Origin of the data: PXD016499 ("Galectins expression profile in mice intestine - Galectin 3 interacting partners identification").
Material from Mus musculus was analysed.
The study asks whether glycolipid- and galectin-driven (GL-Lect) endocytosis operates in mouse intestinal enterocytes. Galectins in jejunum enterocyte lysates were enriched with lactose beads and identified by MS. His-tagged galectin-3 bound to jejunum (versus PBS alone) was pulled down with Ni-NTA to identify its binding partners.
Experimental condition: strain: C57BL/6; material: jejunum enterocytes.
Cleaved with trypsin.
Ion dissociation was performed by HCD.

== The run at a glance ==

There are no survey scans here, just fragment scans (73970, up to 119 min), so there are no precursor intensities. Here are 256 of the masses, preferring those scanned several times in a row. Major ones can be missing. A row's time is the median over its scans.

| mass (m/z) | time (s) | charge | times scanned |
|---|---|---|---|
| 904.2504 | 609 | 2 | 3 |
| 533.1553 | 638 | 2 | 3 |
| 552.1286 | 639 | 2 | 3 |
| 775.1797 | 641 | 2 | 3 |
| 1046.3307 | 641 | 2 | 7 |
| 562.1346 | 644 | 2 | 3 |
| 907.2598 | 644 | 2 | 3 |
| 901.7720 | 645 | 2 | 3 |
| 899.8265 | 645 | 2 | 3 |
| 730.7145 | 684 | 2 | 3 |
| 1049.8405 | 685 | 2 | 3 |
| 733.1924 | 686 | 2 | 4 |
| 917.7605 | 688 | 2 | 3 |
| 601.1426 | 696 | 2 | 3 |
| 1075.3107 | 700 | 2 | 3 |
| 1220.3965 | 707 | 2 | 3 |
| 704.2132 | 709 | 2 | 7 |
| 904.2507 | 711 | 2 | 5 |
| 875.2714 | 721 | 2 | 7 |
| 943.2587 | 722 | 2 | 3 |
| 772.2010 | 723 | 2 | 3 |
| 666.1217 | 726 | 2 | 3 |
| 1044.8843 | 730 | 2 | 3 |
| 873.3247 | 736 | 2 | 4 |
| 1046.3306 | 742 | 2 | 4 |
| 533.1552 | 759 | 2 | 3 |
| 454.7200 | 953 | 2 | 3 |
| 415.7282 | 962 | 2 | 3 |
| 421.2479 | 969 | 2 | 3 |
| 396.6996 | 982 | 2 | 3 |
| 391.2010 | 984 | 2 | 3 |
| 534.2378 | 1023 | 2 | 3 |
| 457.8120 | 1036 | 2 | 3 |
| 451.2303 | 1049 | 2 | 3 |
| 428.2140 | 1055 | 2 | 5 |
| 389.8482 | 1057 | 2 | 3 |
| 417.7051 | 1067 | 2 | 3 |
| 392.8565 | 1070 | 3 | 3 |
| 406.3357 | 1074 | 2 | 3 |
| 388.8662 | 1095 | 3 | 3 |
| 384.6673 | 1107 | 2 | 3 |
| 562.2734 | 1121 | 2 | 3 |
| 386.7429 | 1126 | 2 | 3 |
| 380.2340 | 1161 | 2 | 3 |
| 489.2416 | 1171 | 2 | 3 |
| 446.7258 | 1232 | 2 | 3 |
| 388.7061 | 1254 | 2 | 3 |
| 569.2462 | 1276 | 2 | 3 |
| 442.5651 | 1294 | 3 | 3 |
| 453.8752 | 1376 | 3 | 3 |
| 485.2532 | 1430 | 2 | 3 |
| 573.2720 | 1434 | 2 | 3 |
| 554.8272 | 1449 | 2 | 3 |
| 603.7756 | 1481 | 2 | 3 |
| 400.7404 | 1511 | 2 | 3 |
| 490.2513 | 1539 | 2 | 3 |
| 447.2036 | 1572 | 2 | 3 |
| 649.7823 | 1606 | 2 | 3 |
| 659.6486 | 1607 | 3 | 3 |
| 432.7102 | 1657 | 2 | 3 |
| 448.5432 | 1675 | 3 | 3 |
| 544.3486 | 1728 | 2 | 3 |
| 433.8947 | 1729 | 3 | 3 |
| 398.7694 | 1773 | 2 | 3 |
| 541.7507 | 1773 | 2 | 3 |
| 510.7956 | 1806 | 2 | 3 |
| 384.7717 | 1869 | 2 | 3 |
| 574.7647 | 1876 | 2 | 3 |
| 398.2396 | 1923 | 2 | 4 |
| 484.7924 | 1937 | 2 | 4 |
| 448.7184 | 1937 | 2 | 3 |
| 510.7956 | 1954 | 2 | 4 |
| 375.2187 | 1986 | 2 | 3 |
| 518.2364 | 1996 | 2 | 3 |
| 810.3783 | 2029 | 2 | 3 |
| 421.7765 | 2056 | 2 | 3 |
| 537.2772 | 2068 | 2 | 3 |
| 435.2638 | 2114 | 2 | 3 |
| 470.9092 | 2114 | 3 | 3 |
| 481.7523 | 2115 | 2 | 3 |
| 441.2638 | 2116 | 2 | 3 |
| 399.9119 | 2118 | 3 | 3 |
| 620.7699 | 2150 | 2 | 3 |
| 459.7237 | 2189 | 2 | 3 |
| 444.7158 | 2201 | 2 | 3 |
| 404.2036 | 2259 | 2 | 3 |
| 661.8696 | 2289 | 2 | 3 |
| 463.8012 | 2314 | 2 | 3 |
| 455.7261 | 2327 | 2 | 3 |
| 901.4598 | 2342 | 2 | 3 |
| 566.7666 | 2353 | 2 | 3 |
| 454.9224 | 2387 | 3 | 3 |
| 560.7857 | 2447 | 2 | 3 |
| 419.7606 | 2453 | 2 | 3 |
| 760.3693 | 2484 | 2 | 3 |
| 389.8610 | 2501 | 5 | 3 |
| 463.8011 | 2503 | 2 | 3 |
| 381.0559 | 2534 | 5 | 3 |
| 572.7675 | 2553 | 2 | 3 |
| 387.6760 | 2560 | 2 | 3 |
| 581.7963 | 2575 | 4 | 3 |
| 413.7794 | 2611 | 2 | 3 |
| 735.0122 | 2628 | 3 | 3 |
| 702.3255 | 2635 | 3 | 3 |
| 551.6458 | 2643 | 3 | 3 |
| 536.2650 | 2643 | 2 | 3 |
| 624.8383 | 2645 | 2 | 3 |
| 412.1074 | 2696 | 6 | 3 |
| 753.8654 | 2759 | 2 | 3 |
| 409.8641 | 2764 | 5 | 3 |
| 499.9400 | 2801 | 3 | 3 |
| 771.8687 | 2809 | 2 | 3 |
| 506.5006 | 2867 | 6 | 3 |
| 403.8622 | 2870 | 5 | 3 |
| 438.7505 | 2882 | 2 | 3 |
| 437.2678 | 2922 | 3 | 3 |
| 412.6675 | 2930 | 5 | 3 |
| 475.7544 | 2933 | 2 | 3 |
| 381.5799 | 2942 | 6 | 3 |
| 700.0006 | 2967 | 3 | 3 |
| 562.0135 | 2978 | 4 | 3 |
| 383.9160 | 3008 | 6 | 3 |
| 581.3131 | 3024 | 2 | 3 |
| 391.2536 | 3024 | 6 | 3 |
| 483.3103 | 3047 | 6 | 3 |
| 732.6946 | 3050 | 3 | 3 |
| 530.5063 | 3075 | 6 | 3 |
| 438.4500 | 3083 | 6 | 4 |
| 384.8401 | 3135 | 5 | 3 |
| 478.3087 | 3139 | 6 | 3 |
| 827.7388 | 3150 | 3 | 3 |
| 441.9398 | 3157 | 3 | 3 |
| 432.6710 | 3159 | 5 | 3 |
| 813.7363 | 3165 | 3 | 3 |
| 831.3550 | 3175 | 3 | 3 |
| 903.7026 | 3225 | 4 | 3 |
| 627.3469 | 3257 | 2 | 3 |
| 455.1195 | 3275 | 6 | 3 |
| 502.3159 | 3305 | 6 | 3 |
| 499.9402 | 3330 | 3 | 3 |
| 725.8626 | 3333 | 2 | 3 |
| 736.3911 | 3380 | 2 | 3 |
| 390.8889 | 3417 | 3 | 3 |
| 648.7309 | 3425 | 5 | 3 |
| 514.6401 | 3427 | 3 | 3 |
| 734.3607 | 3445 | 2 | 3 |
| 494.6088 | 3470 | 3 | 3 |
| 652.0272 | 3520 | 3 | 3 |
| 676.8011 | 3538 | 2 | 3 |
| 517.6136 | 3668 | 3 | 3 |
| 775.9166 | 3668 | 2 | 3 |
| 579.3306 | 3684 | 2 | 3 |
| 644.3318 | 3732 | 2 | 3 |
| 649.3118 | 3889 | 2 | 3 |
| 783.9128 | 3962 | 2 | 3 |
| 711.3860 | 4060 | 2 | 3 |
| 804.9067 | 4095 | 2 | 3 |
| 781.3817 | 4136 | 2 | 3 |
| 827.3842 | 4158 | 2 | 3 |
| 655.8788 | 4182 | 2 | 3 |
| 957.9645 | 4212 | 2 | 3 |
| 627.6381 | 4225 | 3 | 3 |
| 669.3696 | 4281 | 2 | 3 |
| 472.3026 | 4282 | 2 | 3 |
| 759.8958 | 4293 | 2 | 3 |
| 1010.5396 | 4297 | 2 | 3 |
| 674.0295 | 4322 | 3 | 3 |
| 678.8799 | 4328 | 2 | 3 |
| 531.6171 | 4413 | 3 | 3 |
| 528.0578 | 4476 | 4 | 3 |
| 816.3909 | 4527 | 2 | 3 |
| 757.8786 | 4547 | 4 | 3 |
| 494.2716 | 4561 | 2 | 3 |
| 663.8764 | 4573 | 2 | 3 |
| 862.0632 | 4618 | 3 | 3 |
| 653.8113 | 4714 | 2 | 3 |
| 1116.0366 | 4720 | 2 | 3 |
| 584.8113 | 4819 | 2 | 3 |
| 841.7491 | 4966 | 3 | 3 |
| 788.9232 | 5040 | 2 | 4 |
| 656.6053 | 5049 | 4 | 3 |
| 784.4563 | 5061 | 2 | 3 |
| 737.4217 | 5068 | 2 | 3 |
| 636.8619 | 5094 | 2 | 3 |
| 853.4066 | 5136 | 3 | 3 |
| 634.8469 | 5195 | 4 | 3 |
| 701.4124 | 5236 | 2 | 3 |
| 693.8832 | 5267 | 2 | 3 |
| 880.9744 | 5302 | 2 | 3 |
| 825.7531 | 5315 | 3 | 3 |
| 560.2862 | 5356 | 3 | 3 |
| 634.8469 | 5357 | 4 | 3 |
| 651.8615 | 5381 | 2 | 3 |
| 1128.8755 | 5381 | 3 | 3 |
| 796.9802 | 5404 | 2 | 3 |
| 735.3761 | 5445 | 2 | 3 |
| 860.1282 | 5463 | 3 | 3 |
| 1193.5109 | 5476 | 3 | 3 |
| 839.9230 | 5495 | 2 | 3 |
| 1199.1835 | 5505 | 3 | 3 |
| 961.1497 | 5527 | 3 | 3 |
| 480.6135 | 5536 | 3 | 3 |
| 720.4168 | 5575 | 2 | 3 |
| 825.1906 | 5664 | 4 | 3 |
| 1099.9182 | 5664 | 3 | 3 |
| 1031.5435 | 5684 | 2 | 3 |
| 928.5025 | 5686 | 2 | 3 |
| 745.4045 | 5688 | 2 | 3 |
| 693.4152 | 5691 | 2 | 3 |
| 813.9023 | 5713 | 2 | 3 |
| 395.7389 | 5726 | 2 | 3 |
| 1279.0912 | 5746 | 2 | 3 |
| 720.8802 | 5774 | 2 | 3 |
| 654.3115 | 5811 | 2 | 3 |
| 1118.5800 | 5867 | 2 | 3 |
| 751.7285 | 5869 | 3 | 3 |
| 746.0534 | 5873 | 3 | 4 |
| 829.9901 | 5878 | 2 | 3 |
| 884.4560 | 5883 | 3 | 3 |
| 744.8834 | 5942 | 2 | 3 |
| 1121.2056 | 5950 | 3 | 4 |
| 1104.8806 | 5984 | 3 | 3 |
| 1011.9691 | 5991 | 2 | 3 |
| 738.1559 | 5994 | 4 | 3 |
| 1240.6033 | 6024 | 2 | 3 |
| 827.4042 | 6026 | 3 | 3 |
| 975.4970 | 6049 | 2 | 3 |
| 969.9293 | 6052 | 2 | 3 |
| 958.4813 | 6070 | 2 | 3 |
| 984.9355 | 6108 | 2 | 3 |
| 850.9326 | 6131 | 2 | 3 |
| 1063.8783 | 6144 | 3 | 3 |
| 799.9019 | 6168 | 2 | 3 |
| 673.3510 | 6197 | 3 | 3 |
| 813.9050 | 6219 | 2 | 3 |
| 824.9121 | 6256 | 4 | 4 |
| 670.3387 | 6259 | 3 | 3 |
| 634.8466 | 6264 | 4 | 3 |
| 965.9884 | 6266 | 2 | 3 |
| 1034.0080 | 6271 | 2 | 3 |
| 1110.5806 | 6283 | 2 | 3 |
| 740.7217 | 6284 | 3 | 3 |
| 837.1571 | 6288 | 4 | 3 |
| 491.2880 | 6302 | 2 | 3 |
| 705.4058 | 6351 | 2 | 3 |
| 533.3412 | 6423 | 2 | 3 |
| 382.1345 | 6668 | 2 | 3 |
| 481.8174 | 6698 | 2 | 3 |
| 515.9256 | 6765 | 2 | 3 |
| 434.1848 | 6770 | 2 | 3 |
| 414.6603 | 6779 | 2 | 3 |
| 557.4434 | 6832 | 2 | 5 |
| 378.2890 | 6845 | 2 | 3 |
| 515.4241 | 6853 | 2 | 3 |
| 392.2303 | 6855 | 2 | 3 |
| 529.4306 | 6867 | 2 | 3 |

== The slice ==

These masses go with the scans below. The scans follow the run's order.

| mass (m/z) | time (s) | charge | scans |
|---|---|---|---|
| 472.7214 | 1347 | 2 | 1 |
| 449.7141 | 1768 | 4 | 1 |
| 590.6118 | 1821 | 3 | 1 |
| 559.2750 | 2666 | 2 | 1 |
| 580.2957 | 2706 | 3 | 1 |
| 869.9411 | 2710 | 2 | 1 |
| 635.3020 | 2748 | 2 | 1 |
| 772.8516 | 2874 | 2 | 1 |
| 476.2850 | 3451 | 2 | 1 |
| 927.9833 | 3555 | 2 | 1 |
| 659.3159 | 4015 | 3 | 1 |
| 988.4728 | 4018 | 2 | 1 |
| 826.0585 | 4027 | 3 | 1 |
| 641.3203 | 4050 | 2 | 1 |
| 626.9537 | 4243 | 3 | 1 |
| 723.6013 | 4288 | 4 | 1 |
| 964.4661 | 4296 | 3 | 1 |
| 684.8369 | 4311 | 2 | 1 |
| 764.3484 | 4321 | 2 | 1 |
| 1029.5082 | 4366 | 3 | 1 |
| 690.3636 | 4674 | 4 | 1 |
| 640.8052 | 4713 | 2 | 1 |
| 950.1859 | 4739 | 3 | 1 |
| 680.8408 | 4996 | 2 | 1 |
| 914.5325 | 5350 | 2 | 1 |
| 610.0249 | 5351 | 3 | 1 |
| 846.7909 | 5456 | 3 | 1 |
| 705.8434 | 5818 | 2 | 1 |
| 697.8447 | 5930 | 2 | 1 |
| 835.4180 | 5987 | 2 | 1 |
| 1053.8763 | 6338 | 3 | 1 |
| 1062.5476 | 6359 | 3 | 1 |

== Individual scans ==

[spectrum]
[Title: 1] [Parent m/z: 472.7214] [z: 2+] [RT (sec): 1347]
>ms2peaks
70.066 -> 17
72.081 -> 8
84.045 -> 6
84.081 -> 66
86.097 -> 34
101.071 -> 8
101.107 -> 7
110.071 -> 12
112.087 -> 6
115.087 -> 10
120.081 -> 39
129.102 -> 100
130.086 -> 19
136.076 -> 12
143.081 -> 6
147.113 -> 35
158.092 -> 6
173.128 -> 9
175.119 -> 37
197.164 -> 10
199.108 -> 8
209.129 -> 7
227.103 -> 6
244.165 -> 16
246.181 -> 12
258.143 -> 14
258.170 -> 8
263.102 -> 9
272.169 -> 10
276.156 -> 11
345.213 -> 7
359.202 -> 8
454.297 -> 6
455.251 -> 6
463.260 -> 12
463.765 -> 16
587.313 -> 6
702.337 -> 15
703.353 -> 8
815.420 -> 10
Fragment annotation: 129.102: y_1-H2O, 84.081: imm K-NH3, 120.081: imm F, 147.113: y_1, 130.086: y_1-NH3, 258.143: y_2-H2O, 136.076: imm Y, 276.156: y_2, 263.102: b_2, 101.107: imm K, 84.045: imm E-H2O
Sequence: FDYKDEK (90%)

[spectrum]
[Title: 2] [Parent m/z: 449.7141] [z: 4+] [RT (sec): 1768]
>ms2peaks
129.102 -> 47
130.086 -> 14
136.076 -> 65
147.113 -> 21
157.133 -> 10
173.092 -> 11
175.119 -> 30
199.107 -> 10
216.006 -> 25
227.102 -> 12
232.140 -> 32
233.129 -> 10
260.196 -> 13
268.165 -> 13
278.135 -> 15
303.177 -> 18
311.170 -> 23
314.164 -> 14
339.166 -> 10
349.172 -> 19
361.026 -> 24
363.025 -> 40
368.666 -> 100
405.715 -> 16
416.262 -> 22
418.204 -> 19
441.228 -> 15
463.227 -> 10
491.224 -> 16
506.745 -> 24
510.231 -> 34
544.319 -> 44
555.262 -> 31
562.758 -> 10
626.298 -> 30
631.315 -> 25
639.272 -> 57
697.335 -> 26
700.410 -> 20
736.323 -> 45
Fragment annotation: no ion series assigned
Sequence: none found

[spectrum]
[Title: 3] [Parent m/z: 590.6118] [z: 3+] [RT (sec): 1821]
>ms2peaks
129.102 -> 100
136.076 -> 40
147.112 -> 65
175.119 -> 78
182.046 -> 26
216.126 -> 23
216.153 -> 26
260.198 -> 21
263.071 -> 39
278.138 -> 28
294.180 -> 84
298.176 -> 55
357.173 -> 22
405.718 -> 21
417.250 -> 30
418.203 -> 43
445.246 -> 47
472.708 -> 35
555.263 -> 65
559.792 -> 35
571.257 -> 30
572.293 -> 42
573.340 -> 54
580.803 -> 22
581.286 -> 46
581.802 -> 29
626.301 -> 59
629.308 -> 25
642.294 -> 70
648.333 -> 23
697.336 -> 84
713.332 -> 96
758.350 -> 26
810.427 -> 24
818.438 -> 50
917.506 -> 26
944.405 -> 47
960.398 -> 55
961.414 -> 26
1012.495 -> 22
Fragment annotation: 697.336: y_6, 175.119: y_1, 555.263: y_4, 626.301: y_5, 960.398: b_8, 418.203: y_3, 571.257: y_10++, 278.138: y_4++, 758.350: b_6, 629.308: b_5, 810.427: y_7, 1012.495: y_9, 405.718: y_7++
Sequence: KH[+15.9949]EAFESDLAAHQDR (70%)

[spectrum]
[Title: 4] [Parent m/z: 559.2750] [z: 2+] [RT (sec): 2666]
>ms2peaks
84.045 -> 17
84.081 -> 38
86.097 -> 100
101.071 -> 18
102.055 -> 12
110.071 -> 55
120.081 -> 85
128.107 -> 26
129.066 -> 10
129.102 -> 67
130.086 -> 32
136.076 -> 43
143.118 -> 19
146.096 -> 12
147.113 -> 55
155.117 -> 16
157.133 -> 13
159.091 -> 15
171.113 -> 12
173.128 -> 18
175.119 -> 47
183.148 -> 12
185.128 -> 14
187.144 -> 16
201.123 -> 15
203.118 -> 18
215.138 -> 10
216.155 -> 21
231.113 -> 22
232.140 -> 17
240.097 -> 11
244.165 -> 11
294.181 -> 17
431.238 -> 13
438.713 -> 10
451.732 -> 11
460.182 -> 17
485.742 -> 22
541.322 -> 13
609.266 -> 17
Fragment annotation: 120.081: imm F, 129.102: y_1-H2O, 147.113: y_1, 110.071: imm H, 84.081: imm K-NH3, 130.086: y_1-NH3, 231.113: b_2, 203.118: a_2, 101.071: imm Q, 294.181: y_2, 84.045: imm Q-NH3, 460.182: b_4, 431.238: y_3, 146.096: a_1
Sequence: [+26.0157]-FGNDVQHFK (60%)

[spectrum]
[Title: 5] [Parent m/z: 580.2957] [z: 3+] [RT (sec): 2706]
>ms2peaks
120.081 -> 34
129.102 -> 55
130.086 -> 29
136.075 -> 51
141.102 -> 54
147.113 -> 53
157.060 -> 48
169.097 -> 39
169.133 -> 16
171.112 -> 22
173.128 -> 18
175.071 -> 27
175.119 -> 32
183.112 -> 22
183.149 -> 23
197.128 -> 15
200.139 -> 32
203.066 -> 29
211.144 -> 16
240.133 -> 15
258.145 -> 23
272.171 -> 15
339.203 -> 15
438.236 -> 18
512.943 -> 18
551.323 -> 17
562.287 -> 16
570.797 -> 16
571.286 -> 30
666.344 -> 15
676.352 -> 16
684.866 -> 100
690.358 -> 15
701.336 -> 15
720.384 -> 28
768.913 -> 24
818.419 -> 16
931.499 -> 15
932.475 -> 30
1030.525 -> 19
Fragment annotation: 684.866: y_11++, 129.102: y_1-H2O, 141.102: internal PA-CO, 147.113: y_1, 136.075: imm Y, 169.097: internal PA, 571.286: y_9-NH3++, 130.086: y_1-NH3, 203.066: b_2, 720.384: y_12++, 175.071: a_2, 768.913: y_13++, 258.145: y_2-NH3, 183.149: internal PL-CO, 1030.525: y_8, 512.943: y_13+++, 438.236: y_3, 551.323: y_4, 676.352: y_11-NH3++, 211.144: internal PL, 570.797: y_9-H2O++, 339.203: internal PLQ, 666.344: y_5
Sequence: SDPAPLQHQVDIYQK (99%)

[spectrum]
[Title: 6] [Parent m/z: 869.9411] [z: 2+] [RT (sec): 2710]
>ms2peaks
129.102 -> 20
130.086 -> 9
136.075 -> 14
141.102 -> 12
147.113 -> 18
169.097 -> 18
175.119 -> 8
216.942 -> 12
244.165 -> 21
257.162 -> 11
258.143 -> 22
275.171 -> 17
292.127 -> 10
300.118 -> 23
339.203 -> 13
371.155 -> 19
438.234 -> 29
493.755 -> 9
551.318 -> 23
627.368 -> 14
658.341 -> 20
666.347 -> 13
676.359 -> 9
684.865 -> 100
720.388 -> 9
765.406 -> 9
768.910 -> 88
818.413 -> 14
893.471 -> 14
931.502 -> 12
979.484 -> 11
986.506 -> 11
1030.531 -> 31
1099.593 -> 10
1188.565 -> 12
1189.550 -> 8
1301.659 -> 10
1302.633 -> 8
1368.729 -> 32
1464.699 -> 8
Same neutral mass as scan 5, in a different charge state and at about the same time. Recurring here: that scan's y_1, y_3, y_4, y_5, y_8, y_11++, y_12++ and y_13++.
Fragment annotation: 684.865: y_11++, 768.910: y_13++, 1368.729: y_11, 1030.531: y_8, 438.234: y_3, 551.318: y_4, 300.118: b_3, 258.143: y_2-NH3, 129.102: y_1-H2O, 371.155: b_4, 169.097: internal PA, 147.113: y_1, 275.171: y_2, 136.075: imm Y, 893.471: y_7, 339.203: internal PLQ, 666.347: y_5, 141.102: internal PA-CO, 1188.565: b_11, 257.162: y_2-H2O, 292.127: internal YQ, 676.359: y_11-NH3++, 720.388: y_12++, 130.086: y_1-NH3, 765.406: y_6, 1464.699: b_13
Sequence: SDPAPLQHQVDIYQK (99%)

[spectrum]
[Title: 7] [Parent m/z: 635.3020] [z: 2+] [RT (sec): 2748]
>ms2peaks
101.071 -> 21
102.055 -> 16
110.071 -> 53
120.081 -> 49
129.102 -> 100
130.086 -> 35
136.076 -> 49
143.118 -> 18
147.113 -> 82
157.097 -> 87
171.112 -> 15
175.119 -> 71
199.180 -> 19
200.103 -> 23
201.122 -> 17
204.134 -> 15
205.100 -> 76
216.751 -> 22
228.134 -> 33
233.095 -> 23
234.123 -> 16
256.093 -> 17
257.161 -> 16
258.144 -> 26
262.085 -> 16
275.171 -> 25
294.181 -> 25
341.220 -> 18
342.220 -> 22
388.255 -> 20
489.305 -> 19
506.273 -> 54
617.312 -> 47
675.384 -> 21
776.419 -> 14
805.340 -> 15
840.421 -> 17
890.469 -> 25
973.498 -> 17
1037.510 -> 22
Fragment annotation: 129.102: y_1-H2O, 147.113: y_1, 205.100: a_2, 130.086: y_1-NH3, 258.144: y_2-NH3, 890.469: y_7, 275.171: y_2, 233.095: b_2, 1037.510: y_8, 101.071: imm Q, 675.384: y_5, 388.255: y_3, 489.305: y_4, 257.161: y_2-H2O, 776.419: y_6
Sequence: TMM[+15.9949]NTWTLQK (99%)

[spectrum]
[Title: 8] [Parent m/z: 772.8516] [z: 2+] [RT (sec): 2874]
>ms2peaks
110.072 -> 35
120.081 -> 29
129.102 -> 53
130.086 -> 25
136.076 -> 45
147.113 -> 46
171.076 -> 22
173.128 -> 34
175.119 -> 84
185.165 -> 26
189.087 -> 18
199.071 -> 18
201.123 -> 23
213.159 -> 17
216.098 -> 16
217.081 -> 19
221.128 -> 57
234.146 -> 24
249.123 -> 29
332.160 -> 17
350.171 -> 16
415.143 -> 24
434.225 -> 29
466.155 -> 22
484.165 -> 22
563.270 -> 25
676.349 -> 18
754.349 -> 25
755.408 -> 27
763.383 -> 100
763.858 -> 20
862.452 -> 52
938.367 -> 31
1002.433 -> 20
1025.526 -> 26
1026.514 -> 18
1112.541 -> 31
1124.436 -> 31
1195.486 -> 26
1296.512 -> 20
Fragment annotation: 763.383: y_7, 129.102: y_1-H2O, 862.452: y_8, 147.113: y_1, 136.076: imm Y, 173.128: internal SL-CO, 1112.541: y_10, 434.225: y_4, 1025.526: y_9, 563.270: y_5, 130.086: y_1-NH3, 234.146: y_2, 415.143: b_4-H2O, 201.123: internal SL, 763.858: parent-H2O++, 217.081: b_2, 189.087: a_2, 676.349: y_6, 199.071: b_2-H2O, 332.160: internal SYV-H2O, 350.171: internal SYV
Sequence: ESDTSYVSLEAESK (99%)

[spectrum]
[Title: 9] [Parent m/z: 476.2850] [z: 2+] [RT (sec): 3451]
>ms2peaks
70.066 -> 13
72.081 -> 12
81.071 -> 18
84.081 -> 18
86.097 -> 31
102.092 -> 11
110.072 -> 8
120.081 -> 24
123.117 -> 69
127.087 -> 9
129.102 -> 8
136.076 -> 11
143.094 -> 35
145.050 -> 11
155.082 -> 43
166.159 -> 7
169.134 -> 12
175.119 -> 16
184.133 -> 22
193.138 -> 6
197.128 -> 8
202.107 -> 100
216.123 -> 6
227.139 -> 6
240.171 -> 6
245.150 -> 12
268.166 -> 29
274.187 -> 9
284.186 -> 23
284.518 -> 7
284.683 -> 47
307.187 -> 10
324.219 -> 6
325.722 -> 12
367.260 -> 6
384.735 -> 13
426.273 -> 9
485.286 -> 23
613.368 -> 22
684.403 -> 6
Fragment annotation: 155.082: b_2, 86.097: imm L/I, 268.166: b_3, 613.368: y_5, 175.119: y_1, 70.066: imm P, 72.081: imm V, 307.187: y_5++, 274.187: y_2, 127.087: a_2, 684.403: y_6, 240.171: a_3
Sequence: [+26.0157]-AGLAPLEVR (80%)

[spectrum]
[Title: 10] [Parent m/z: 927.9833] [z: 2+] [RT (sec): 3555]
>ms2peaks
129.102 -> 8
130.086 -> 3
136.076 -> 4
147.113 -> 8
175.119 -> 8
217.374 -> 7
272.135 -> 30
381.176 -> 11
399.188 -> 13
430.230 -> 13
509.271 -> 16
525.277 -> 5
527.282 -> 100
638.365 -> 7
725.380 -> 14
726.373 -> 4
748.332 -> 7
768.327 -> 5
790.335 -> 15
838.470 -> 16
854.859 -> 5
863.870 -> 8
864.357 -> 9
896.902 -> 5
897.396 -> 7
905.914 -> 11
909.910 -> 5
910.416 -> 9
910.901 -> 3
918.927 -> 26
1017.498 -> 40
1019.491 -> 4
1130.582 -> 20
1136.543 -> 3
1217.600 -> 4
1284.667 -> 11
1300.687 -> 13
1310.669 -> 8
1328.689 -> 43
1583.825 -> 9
Fragment annotation: 527.282: y_5, 1328.689: b_12, 1017.498: b_9, 272.135: b_2, 1130.582: b_10, 838.470: y_8, 509.271: y_5-H2O, 725.380: y_7, 430.230: y_4, 1300.687: a_12, 381.176: internal PPGE, 1583.825: y_15, 147.113: y_1, 1310.669: b_12-H2O, 129.102: y_1-H2O, 638.365: b_6, 525.277: b_5, 1217.600: y_11, 136.076: imm Y, 130.086: y_1-NH3
Sequence: RDPGVITYDLPTPPGEK (99%)

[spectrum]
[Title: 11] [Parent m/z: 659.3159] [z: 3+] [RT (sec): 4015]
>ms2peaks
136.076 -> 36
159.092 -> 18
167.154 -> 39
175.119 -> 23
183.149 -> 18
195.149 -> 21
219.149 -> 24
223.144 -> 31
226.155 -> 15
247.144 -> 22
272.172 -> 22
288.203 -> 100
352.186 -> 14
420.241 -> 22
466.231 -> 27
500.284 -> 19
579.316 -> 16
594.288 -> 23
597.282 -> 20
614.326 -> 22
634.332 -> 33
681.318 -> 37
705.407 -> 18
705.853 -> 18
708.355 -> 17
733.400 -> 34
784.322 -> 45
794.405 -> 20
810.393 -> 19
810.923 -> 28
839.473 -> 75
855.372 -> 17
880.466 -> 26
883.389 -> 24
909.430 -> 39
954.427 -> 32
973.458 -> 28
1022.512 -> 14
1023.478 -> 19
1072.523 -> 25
Fragment annotation: 784.322: b_8, 909.430: y_8, 681.318: y_6, 954.427: b_10, 883.389: b_9, 594.288: y_5, 794.405: y_7, 1022.512: y_9
Sequence: GDRDDGPAVAIDLSGFNEK (90%)

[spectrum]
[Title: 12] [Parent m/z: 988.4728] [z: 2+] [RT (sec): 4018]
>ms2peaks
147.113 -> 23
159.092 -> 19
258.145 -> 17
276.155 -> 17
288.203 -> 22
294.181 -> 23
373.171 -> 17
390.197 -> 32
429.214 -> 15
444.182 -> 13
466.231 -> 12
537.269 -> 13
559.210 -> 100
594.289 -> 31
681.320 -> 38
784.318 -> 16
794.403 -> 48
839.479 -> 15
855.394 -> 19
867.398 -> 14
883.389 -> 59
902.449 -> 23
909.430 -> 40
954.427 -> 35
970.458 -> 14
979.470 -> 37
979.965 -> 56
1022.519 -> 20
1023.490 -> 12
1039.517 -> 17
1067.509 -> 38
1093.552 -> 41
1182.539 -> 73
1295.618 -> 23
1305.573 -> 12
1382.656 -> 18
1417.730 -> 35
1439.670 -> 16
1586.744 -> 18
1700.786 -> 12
The same neutral mass as scan 11, in a different charge state and at about the same time. Shared peaks include that scan's b_8, b_9, b_10, y_5, y_6, y_7, y_8 and y_9.
Fragment annotation: 559.210: b_5, 1182.539: b_12, 883.389: b_9, 979.965: parent-NH3++, 794.403: y_7, 1093.552: y_10, 909.430: y_8, 681.320: y_6, 1067.509: b_11, 979.470: parent-H2O++, 1417.730: y_14, 954.427: b_10, 390.197: y_3, 594.289: y_5, 902.449: y_17++, 1295.618: b_13, 147.113: y_1, 1022.519: y_9, 855.394: a_9, 1586.744: b_16, 1382.656: b_14, 1039.517: a_11, 258.145: y_2-H2O, 373.171: y_3-NH3, 276.155: y_2, 1439.670: b_15, 784.318: b_8, 537.269: y_4, 444.182: b_4, 1700.786: b_17
Sequence: GDRDDGPAVAIDLSGFNEK (99%)

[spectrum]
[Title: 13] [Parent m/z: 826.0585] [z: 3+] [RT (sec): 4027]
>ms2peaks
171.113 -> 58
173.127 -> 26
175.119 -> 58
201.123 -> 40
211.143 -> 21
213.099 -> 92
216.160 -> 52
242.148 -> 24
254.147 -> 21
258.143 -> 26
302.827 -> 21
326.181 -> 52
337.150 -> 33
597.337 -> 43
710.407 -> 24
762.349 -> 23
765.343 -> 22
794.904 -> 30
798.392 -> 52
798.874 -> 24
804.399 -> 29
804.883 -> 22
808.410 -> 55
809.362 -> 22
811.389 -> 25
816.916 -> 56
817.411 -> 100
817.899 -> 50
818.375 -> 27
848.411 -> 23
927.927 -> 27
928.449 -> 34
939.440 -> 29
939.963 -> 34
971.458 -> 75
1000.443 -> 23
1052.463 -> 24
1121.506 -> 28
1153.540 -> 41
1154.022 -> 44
Fragment annotation: no ion series assigned
Sequence: no confident match

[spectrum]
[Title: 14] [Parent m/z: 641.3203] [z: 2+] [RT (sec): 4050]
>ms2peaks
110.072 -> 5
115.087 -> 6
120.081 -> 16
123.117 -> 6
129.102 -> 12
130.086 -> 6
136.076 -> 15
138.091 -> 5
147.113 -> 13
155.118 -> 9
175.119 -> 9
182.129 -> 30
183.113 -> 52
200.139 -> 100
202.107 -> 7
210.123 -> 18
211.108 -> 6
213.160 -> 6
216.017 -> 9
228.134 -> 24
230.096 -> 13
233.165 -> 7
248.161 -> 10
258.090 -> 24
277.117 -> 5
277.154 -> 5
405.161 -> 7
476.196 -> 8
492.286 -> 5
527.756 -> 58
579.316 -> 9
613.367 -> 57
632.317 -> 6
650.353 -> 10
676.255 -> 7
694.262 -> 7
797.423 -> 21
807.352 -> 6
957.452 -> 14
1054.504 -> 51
Fragment annotation: 200.139: a_2, 527.756: y_9++, 1054.504: y_9, 258.090: internal PC[+57.0215], 228.134: b_2, 797.423: y_7, 210.123: b_2-H2O, 120.081: imm F, 957.452: y_8, 230.096: internal PC[+57.0215]-CO, 147.113: y_1, 129.102: y_1-H2O, 248.161: y_2, 650.353: y_6, 579.316: y_5, 476.196: internal PC[+57.0215]FA, 405.161: internal PC[+57.0215]F, 130.086: y_1-NH3, 211.108: b_2-NH3, 632.317: parent-H2O++, 492.286: y_4
Sequence: QVPC[+57.0215]FASMLTK (99%)

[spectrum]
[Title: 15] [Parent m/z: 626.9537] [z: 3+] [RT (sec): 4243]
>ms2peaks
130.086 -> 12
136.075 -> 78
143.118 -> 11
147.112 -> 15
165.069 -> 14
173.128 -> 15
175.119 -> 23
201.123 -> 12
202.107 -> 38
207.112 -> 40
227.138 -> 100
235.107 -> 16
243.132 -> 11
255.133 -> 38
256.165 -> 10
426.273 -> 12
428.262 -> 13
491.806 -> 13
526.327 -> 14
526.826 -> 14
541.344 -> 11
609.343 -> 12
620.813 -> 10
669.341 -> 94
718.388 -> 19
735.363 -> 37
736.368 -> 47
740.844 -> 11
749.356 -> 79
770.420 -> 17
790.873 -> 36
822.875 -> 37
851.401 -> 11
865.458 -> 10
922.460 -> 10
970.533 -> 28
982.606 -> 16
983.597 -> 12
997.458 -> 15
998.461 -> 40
Fragment annotation: 669.341: y_11++, 749.356: y_12++, 136.075: imm Y, 207.112: a_2, 822.875: y_13++, 790.873: y_13-CH4SO++, 175.119: y_1, 235.107: b_2, 740.844: y_12-NH3++, 620.813: y_10++
Sequence: AYM[+15.9949]C[+57.0215]PFMQFIEGGRR (90%)

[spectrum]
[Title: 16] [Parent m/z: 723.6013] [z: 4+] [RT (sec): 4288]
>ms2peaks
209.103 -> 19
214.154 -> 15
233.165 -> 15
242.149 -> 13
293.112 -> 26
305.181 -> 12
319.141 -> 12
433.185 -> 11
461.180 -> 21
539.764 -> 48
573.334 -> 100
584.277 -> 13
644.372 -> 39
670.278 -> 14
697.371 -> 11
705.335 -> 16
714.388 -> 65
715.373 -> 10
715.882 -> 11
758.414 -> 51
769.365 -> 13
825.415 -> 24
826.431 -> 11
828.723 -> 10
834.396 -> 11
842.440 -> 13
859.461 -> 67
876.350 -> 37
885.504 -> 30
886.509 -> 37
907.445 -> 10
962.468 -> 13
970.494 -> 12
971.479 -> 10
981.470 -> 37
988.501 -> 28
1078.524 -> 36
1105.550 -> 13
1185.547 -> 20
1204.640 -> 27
Fragment annotation: 539.764: y_9++, 981.470: y_8, 1078.524: y_9, 825.415: b_7, 209.103: b_2, 705.335: b_12++, 962.468: b_8, 584.277: b_5, 697.371: b_6, 907.445: b_15++
Sequence: HALDFIQHFNEGKEFPPC[+57.0215]SIDVYK (90%)

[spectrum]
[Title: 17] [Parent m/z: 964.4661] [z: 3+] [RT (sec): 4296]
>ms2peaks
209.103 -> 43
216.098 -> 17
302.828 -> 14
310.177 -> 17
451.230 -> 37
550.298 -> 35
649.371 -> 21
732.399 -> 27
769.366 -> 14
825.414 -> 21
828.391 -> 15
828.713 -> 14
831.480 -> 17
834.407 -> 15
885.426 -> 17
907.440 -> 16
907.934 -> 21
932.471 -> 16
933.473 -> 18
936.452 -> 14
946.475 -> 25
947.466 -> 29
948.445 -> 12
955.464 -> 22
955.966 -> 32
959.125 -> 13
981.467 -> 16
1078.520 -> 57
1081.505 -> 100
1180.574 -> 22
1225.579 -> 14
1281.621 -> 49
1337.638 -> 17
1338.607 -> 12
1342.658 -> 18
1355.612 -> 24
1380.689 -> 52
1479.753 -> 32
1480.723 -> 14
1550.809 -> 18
The same neutral mass as scan 16, in a different charge state and at about the same time. Shared peaks include scan 16's b_2, b_7, b_15++, y_8 and y_9.
Fragment annotation: 1078.520: y_9, 209.103: b_2, 955.966: b_16++, 947.466: b_16-NH3++, 825.414: b_7, 907.934: b_15++ 13C, 310.177: y_2, 981.467: y_8, 907.440: b_15++, 1225.579: y_10, 769.366: b_13++
Sequence: HALDFIQHFNEGKEFPPC[+57.0215]SIDVYK (90%)

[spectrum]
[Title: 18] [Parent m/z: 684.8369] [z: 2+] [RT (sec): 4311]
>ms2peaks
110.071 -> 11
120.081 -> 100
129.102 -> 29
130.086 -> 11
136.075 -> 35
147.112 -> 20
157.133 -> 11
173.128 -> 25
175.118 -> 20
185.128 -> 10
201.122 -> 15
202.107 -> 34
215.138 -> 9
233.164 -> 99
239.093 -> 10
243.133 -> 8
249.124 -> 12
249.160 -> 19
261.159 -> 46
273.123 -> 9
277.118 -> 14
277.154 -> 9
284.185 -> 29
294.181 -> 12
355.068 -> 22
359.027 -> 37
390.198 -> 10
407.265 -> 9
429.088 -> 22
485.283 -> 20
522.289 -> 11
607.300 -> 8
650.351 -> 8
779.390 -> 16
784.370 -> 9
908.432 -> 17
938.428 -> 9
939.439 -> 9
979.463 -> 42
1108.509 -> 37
Fragment annotation: 120.081: imm F, 233.164: a_2, 261.159: b_2, 979.463: y_8, 1108.509: y_9, 129.102: y_1-H2O, 147.112: y_1, 908.432: y_7, 779.390: y_6, 277.118: internal FE, 249.124: internal FE-CO, 294.181: y_2, 522.289: y_4, 130.086: y_1-NH3, 390.198: b_3, 277.154: y_2-NH3, 407.265: y_3, 650.351: y_5
Sequence: LFEAEEQDLFK (99%)

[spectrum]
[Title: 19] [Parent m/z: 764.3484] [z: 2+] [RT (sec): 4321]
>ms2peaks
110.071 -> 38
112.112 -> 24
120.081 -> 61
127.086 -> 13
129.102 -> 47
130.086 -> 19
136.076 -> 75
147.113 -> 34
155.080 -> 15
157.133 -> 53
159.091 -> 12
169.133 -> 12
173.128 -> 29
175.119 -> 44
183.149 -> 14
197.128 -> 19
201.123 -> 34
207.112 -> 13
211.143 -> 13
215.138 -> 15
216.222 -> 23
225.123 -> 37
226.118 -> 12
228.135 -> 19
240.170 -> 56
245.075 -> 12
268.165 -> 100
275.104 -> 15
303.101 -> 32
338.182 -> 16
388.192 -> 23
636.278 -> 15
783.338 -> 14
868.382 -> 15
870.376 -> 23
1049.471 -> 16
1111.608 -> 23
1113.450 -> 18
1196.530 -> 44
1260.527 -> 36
Fragment annotation: 268.165: b_2, 120.081: imm F, 240.170: a_2, 175.119: y_1, 1196.530: y_10-CH4SO, 1260.527: y_10, 112.112: a_1, 870.376: y_7, 1113.450: y_9, 636.278: y_5, 783.338: y_6
Sequence: [+26.0157]-IQFNESFAEM[+15.9949]NR (85%)

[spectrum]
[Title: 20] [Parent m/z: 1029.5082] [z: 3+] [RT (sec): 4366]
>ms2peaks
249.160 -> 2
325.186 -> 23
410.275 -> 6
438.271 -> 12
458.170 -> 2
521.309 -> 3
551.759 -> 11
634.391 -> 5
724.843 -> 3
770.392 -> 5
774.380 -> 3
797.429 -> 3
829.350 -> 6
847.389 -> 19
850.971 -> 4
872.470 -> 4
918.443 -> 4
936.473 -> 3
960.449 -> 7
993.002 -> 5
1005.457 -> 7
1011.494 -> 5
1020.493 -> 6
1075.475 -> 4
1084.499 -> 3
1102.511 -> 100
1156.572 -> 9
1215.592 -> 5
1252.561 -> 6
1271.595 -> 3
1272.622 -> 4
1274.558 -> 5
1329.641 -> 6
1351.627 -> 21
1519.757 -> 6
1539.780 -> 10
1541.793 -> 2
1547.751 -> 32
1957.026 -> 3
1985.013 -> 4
Fragment annotation: 1102.511: y_11, 1547.751: b_13, 325.186: internal PLN, 1351.627: b_11, 847.389: y_8, 438.271: internal PLNI, 551.759: y_11++, 1539.780: y_15, 1005.457: y_10, 960.449: b_8, 1252.561: b_10, 1329.641: y_13, 1519.757: a_13, 770.392: y_15++, 1215.592: y_12, 634.391: internal PVPLNI, 993.002: b_17++, 1985.013: b_17, 774.380: b_13++, 936.473: b_16++, 1084.499: y_11-H2O, 724.843: b_12++, 1957.026: a_17, 521.309: internal PVPLN, 249.160: a_2
Sequence: IYDPNNSRYEVPVPLNIPSAPSSTNEGR (90%)

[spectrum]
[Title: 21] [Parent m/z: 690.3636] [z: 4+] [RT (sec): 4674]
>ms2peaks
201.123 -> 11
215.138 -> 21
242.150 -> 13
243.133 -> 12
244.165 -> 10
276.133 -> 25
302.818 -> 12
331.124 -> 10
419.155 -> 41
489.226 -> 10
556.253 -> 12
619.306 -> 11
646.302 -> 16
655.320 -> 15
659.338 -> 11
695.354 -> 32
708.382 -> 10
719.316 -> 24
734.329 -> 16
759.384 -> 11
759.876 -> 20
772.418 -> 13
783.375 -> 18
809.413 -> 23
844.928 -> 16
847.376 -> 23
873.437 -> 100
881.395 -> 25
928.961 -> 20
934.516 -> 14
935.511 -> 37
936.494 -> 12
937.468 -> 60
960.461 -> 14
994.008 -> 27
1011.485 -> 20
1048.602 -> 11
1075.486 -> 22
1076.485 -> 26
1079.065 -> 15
Fragment annotation: 873.437: y_15++, 937.468: y_16++, 695.354: y_11++, 994.008: y_17++, 809.413: y_13++, 759.876: y_12++, 928.961: y_16-NH3++, 646.302: y_5, 844.928: y_14++, 1079.065: y_19++, 772.418: b_8, 242.150: internal IQ, 659.338: b_7, 759.384: y_6, 489.226: b_5
Sequence: TSSNVLGIIQGAVEPDRYVIYGNHR (99%)

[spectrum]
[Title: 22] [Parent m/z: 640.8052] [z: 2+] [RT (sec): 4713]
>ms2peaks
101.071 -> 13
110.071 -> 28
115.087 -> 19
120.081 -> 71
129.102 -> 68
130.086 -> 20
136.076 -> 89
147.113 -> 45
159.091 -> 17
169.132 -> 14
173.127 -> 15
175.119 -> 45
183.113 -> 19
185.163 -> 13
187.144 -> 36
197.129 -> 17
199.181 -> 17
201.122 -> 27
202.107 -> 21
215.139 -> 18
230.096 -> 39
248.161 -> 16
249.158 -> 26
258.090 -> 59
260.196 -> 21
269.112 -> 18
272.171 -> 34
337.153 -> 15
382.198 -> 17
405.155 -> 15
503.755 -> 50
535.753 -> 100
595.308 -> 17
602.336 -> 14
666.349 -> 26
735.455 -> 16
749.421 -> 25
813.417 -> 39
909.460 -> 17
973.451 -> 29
Fragment annotation: 535.753: y_9++, 120.081: imm F, 129.102: y_1-H2O, 503.755: y_9-CH4SO++, 147.113: y_1, 813.417: y_7, 973.451: y_8, 666.349: y_6, 749.421: y_7-CH4SO, 130.086: y_1-NH3, 183.113: a_2, 595.308: y_5, 248.161: y_2, 101.071: imm Q
Sequence: [-17.0265]-QVPC[+57.0215]FASM[+15.9949]LTK (99%)

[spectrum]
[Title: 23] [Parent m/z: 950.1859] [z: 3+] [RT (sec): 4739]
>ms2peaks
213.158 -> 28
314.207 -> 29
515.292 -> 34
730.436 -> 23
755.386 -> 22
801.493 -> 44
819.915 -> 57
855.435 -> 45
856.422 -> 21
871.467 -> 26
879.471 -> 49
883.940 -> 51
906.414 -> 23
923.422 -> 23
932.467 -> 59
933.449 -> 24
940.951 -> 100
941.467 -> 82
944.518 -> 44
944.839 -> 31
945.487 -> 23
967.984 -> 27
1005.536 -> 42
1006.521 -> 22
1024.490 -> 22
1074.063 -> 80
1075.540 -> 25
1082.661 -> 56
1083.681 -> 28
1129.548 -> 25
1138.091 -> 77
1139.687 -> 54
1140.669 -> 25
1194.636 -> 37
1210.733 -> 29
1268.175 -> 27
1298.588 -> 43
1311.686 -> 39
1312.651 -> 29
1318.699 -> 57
Fragment annotation: 1074.063: y_19++, 1138.091: y_20++, 932.467: b_16++, 819.915: b_13++, 1318.699: y_23++, 1082.661: y_10, 1139.687: y_11, 883.940: b_15++, 855.435: b_14++, 801.493: y_7, 944.518: parent-NH3+++, 1005.536: y_18++, 1194.636: y_21++, 1210.733: y_12, 314.207: b_3, 213.158: b_2, 967.984: b_17++, 1268.175: y_22++, 730.436: y_6, 755.386: b_12++
Sequence: LVTFLQHQQREEEAGPALALSLIER (99%)

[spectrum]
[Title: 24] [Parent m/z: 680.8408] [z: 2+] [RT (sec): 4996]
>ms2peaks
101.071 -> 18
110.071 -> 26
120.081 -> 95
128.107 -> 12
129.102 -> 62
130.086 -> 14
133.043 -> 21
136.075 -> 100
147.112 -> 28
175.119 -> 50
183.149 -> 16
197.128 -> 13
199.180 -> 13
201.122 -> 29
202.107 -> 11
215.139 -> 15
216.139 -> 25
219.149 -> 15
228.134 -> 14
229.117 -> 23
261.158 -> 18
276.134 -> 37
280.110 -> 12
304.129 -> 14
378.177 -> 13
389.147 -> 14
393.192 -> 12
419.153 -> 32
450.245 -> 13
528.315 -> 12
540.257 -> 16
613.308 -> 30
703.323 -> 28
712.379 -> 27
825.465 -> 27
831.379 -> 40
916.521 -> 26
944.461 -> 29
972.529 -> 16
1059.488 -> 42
Fragment annotation: 136.075: imm Y, 120.081: imm F, 175.119: y_1, 276.134: internal FQ, 613.308: y_4, 201.122: a_2, 712.379: y_5, 825.465: y_6, 229.117: b_2, 133.043: imm C(cam), 101.071: imm Q, 261.158: internal FL, 972.529: y_7, 389.147: b_3, 450.245: y_3
Sequence: LDC[+57.0215]FLVYFQR (99%)

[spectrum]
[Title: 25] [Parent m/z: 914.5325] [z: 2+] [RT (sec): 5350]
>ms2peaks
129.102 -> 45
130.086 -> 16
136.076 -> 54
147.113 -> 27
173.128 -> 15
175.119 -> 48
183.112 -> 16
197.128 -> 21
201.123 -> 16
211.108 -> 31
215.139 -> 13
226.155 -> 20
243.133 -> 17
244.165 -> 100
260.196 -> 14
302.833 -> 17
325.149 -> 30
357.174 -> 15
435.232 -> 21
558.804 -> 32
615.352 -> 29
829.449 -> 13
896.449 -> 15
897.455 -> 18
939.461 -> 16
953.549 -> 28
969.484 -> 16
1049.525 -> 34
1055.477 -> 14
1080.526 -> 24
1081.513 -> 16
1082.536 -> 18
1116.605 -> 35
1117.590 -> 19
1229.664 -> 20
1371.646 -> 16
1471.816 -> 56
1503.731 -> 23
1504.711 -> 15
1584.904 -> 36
Fragment annotation: 244.165: y_2, 1471.816: b_13, 136.076: imm Y, 129.102: y_1-H2O, 1584.904: b_14, 1116.605: b_10, 558.804: b_10++, 615.352: b_11++, 953.549: b_9, 147.113: y_1, 226.155: y_2-H2O, 243.133: internal LE, 130.086: y_1-NH3, 215.139: internal LE-CO
Sequence: GLVREDAVLYLLEIPK (90%)

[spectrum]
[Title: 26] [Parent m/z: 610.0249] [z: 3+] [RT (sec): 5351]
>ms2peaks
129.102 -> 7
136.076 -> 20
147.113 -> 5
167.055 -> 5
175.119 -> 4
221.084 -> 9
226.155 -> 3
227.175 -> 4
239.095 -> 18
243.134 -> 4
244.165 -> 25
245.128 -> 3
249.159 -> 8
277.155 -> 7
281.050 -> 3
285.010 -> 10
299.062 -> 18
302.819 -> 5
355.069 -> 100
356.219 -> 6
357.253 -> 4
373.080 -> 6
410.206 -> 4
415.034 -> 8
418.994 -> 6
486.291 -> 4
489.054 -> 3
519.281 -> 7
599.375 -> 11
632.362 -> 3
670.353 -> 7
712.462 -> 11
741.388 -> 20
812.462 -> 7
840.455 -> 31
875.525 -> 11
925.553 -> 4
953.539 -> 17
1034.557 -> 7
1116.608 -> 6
The same neutral mass as scan 25, in a different charge state and at about the same time. The peaks in common include scan 25's b_9, b_10, y_1 and y_2.
Fragment annotation: 840.455: b_8, 244.165: y_2, 136.076: imm Y, 741.388: b_7, 953.539: b_9, 712.462: y_6, 599.375: y_5, 875.525: y_7, 812.462: a_8, 670.353: b_6, 519.281: internal YLLE, 129.102: y_1-H2O, 356.219: internal LLE, 1116.608: b_10, 147.113: y_1, 357.253: y_3, 486.291: y_4, 226.155: y_2-H2O
Sequence: GLVREDAVLYLLEIPK (99%)

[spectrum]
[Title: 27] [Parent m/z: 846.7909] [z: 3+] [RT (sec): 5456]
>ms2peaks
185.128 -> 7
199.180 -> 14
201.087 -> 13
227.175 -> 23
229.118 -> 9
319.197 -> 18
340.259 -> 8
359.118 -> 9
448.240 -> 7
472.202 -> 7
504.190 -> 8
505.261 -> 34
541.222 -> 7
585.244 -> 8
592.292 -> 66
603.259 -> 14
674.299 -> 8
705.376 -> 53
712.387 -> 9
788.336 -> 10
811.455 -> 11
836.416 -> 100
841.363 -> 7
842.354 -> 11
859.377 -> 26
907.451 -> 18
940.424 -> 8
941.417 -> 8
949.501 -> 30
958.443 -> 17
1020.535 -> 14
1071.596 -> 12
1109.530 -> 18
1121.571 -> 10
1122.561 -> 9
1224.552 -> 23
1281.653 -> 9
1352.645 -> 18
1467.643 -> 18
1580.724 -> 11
Fragment annotation: 1071.596: y_8, 811.455: y_6, 712.387: y_5, 185.128: b_2
Sequence: IAIFGGTHGNELTGVFLVTHWLR (60%)
Probable co-eluting peptide: AETSDVANAVLDGADC[+57.0215]IMLSGETAK (3+, m/z 846.73): 201.087: b_2, 319.197: y_3, 448.240: y_4, 504.190: b_5, 505.261: y_5, 592.292: y_6, 603.259: b_6, 674.299: b_7, 705.376: y_7, 836.416: y_8, 859.377: b_9, 949.501: y_9, 958.443: b_10, 1109.530: y_10, 1224.552: y_11, 1467.643: y_14, 1580.724: y_15

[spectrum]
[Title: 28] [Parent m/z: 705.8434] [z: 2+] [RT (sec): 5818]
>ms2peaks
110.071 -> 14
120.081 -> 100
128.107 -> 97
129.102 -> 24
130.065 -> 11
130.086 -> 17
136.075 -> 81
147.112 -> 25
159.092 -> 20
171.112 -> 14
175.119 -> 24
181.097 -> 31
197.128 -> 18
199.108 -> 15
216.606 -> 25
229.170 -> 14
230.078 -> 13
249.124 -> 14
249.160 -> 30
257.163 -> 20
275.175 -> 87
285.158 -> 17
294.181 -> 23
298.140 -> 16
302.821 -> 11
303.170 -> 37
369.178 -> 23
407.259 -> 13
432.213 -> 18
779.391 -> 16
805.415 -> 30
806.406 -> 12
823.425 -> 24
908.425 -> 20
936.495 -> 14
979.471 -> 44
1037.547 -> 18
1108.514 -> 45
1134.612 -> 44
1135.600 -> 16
Compared with scan 18, the neutral mass is about 42.01 Da heavier. Shared peaks include that scan's y_1, y_2, y_3, y_6, y_7, y_8 and y_9. Shifted by that mass: that scan's b_2 to 303.170, b_3 to 432.213.
Fragment annotation: 120.081: imm F, 128.107: a_1, 275.175: a_2, 1108.514: y_9, 979.471: y_8, 303.170: b_2, 147.112: y_1, 129.102: y_1-H2O, 294.181: y_2, 908.425: y_7, 432.213: b_3, 130.086: y_1-NH3, 285.158: b_2-H2O, 779.391: y_6, 407.259: y_3
Sequence: [+42.0106]-LFEAEEQDLFK (70%)

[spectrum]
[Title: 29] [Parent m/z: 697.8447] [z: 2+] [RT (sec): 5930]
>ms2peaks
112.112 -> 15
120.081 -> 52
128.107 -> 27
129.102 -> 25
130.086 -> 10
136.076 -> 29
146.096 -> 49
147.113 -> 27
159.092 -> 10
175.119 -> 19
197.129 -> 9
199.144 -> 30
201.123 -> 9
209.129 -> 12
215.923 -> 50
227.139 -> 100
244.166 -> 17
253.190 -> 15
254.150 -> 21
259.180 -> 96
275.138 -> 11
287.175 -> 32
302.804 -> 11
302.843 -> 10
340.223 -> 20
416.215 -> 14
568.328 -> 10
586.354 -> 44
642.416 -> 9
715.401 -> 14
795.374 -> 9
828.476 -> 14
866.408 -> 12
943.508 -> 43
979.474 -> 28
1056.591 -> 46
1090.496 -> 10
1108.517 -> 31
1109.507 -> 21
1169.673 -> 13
Fragment annotation: 259.180: a_2, 120.081: imm F, 287.175: b_2, 1108.517: y_9, 979.474: y_8, 147.113: y_1, 129.102: y_1-H2O, 112.112: a_1, 416.215: b_3, 1090.496: y_9-H2O, 130.086: y_1-NH3
Sequence: [+26.0157]-LFEAEEQDLFK (35%)

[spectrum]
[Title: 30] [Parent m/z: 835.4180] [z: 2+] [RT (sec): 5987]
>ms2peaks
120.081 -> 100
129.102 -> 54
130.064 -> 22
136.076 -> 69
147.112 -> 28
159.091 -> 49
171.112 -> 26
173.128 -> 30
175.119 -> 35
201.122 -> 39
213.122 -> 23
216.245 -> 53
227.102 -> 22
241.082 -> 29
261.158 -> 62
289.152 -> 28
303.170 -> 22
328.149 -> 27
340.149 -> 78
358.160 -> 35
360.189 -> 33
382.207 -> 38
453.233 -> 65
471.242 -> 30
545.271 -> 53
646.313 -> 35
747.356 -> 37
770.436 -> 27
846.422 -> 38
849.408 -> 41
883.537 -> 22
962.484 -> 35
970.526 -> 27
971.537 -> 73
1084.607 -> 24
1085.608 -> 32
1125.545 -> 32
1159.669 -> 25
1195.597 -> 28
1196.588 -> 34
Fragment annotation: 120.081: imm F, 136.076: imm Y, 261.158: a_2, 129.102: y_1-H2O, 545.271: b_5, 849.408: y_8, 962.484: y_9, 1196.588: y_11, 360.189: b_3, 1125.545: y_10, 289.152: b_2, 147.112: y_1
Sequence: [+42.0106]-VFANAYLSDLGGC[+57.0215]IK (85%)

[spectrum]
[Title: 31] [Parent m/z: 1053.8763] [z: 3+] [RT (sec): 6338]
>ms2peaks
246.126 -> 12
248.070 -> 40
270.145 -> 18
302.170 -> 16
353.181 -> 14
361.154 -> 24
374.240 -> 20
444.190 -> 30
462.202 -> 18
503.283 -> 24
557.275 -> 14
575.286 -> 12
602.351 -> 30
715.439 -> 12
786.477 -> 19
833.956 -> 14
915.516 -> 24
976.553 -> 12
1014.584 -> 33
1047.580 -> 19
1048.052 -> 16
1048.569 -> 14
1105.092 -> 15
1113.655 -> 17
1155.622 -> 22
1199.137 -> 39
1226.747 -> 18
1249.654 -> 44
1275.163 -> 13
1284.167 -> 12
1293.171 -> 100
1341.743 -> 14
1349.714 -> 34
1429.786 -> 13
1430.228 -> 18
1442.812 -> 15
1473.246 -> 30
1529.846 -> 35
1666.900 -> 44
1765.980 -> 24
Fragment annotation: 1293.171: y_25++, 1249.654: y_24++, 1666.900: y_15, 248.070: internal SC[+57.0215], 1199.137: y_23++, 1529.846: y_14, 1349.714: y_26++, 1014.584: y_9, 1473.246: y_28++, 444.190: b_4-H2O, 602.351: y_5, 503.283: y_4, 915.516: y_8, 361.154: internal LSC[+57.0215], 1765.980: y_16, 1155.622: y_22++, 374.240: y_3, 786.477: y_7, 1047.580: y_20++, 462.202: b_4, 1226.747: y_11, 1113.655: y_10, 302.170: b_3, 1105.092: y_21++, 1442.812: y_13, 557.275: b_5-H2O, 833.956: y_15++, 715.439: y_6, 1284.167: y_25-H2O++, 976.553: y_18++, 575.286: b_5
Sequence: TLSC[+57.0215]LSTSTDAASVVHSTDLVVEAIVENLK (99%)

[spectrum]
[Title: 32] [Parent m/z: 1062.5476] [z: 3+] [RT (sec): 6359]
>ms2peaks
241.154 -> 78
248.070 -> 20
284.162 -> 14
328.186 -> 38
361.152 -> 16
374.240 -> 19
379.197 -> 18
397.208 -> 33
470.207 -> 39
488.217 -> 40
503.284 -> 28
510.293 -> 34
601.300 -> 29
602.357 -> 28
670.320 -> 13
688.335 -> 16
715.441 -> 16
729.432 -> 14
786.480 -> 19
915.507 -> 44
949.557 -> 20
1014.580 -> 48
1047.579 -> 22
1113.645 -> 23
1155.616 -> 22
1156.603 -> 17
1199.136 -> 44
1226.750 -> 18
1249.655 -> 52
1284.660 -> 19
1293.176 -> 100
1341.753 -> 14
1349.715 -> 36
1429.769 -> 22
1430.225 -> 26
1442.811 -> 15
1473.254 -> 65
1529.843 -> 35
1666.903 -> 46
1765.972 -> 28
Relative to scan 31, this peptide measures about 26.01 Da heavier. Recurring here: that scan's y_16, y_20++, y_22++, y_23++, y_24++, y_25++, y_26++ and y_28++. Moved by the same mass: scan 31's b_3 to 328.186, b_4 to 488.217, b_5 to 601.300.
Fragment annotation: 1293.176: y_25++, 241.154: b_2, 1473.254: y_28++, 1249.655: y_24++, 1014.580: y_9, 1666.903: y_15, 1199.136: y_23++, 915.507: y_8, 488.217: b_4, 470.207: b_4-H2O, 328.186: b_3, 1349.715: y_26++, 1529.843: y_14, 601.300: b_5, 1765.972: y_16, 602.357: y_5, 503.284: y_4, 1113.645: y_10, 1155.616: y_22++, 1047.579: y_20++, 248.070: internal SC[+57.0215], 374.240: y_3, 1284.660: y_25-NH3++, 786.480: y_7, 1226.750: y_11, 688.335: b_6, 715.441: y_6, 361.152: internal LSC[+57.0215], 1442.811: y_13, 1341.753: y_12, 670.320: b_6-H2O
Sequence: [+26.0157]-TLSC[+57.0215]LSTSTDAASVVHSTDLVVEAIVENLK (80%)

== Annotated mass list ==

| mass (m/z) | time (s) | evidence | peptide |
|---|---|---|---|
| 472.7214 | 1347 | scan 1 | FDYKDEK |
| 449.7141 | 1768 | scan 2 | unassigned |
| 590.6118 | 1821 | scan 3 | KH[+15.9949]EAFESDLAAHQDR (uncertain) |
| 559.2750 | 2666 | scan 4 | [+26.0157]-FGNDVQHFK (uncertain) |
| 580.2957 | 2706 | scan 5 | SDPAPLQHQVDIYQK |
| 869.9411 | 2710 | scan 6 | SDPAPLQHQVDIYQK |
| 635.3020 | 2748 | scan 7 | TMM[+15.9949]NTWTLQK |
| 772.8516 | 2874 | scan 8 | ESDTSYVSLEAESK |
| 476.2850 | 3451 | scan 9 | [+26.0157]-AGLAPLEVR (uncertain) |
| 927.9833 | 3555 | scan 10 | RDPGVITYDLPTPPGEK |
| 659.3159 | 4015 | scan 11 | GDRDDGPAVAIDLSGFNEK |
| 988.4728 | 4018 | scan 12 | GDRDDGPAVAIDLSGFNEK |
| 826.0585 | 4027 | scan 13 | unassigned |
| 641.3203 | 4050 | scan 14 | QVPC[+57.0215]FASMLTK |
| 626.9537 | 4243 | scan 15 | AYM[+15.9949]C[+57.0215]PFMQFIEGGRR |
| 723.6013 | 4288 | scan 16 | HALDFIQHFNEGKEFPPC[+57.0215]SIDVYK |
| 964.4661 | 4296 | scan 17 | HALDFIQHFNEGKEFPPC[+57.0215]SIDVYK |
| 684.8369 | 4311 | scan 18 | LFEAEEQDLFK |
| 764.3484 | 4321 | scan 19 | [+26.0157]-IQFNESFAEM[+15.9949]NR |
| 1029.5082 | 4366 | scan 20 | IYDPNNSRYEVPVPLNIPSAPSSTNEGR |
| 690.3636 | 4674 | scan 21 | TSSNVLGIIQGAVEPDRYVIYGNHR |
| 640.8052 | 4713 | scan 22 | [-17.0265]-QVPC[+57.0215]FASM[+15.9949]LTK |
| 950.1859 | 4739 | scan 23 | LVTFLQHQQREEEAGPALALSLIER |
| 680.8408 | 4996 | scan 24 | LDC[+57.0215]FLVYFQR |
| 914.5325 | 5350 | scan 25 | GLVREDAVLYLLEIPK |
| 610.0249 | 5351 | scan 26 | GLVREDAVLYLLEIPK |
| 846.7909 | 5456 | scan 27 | IAIFGGTHGNELTGVFLVTHWLR (uncertain) |
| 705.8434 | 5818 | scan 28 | [+42.0106]-LFEAEEQDLFK (uncertain) |
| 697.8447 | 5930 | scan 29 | [+26.0157]-LFEAEEQDLFK (only a guess) |
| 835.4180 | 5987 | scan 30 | [+42.0106]-VFANAYLSDLGGC[+57.0215]IK |
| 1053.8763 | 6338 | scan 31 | TLSC[+57.0215]LSTSTDAASVVHSTDLVVEAIVENLK |
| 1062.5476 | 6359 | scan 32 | [+26.0157]-TLSC[+57.0215]LSTSTDAASVVHSTDLVVEAIVENLK (uncertain) |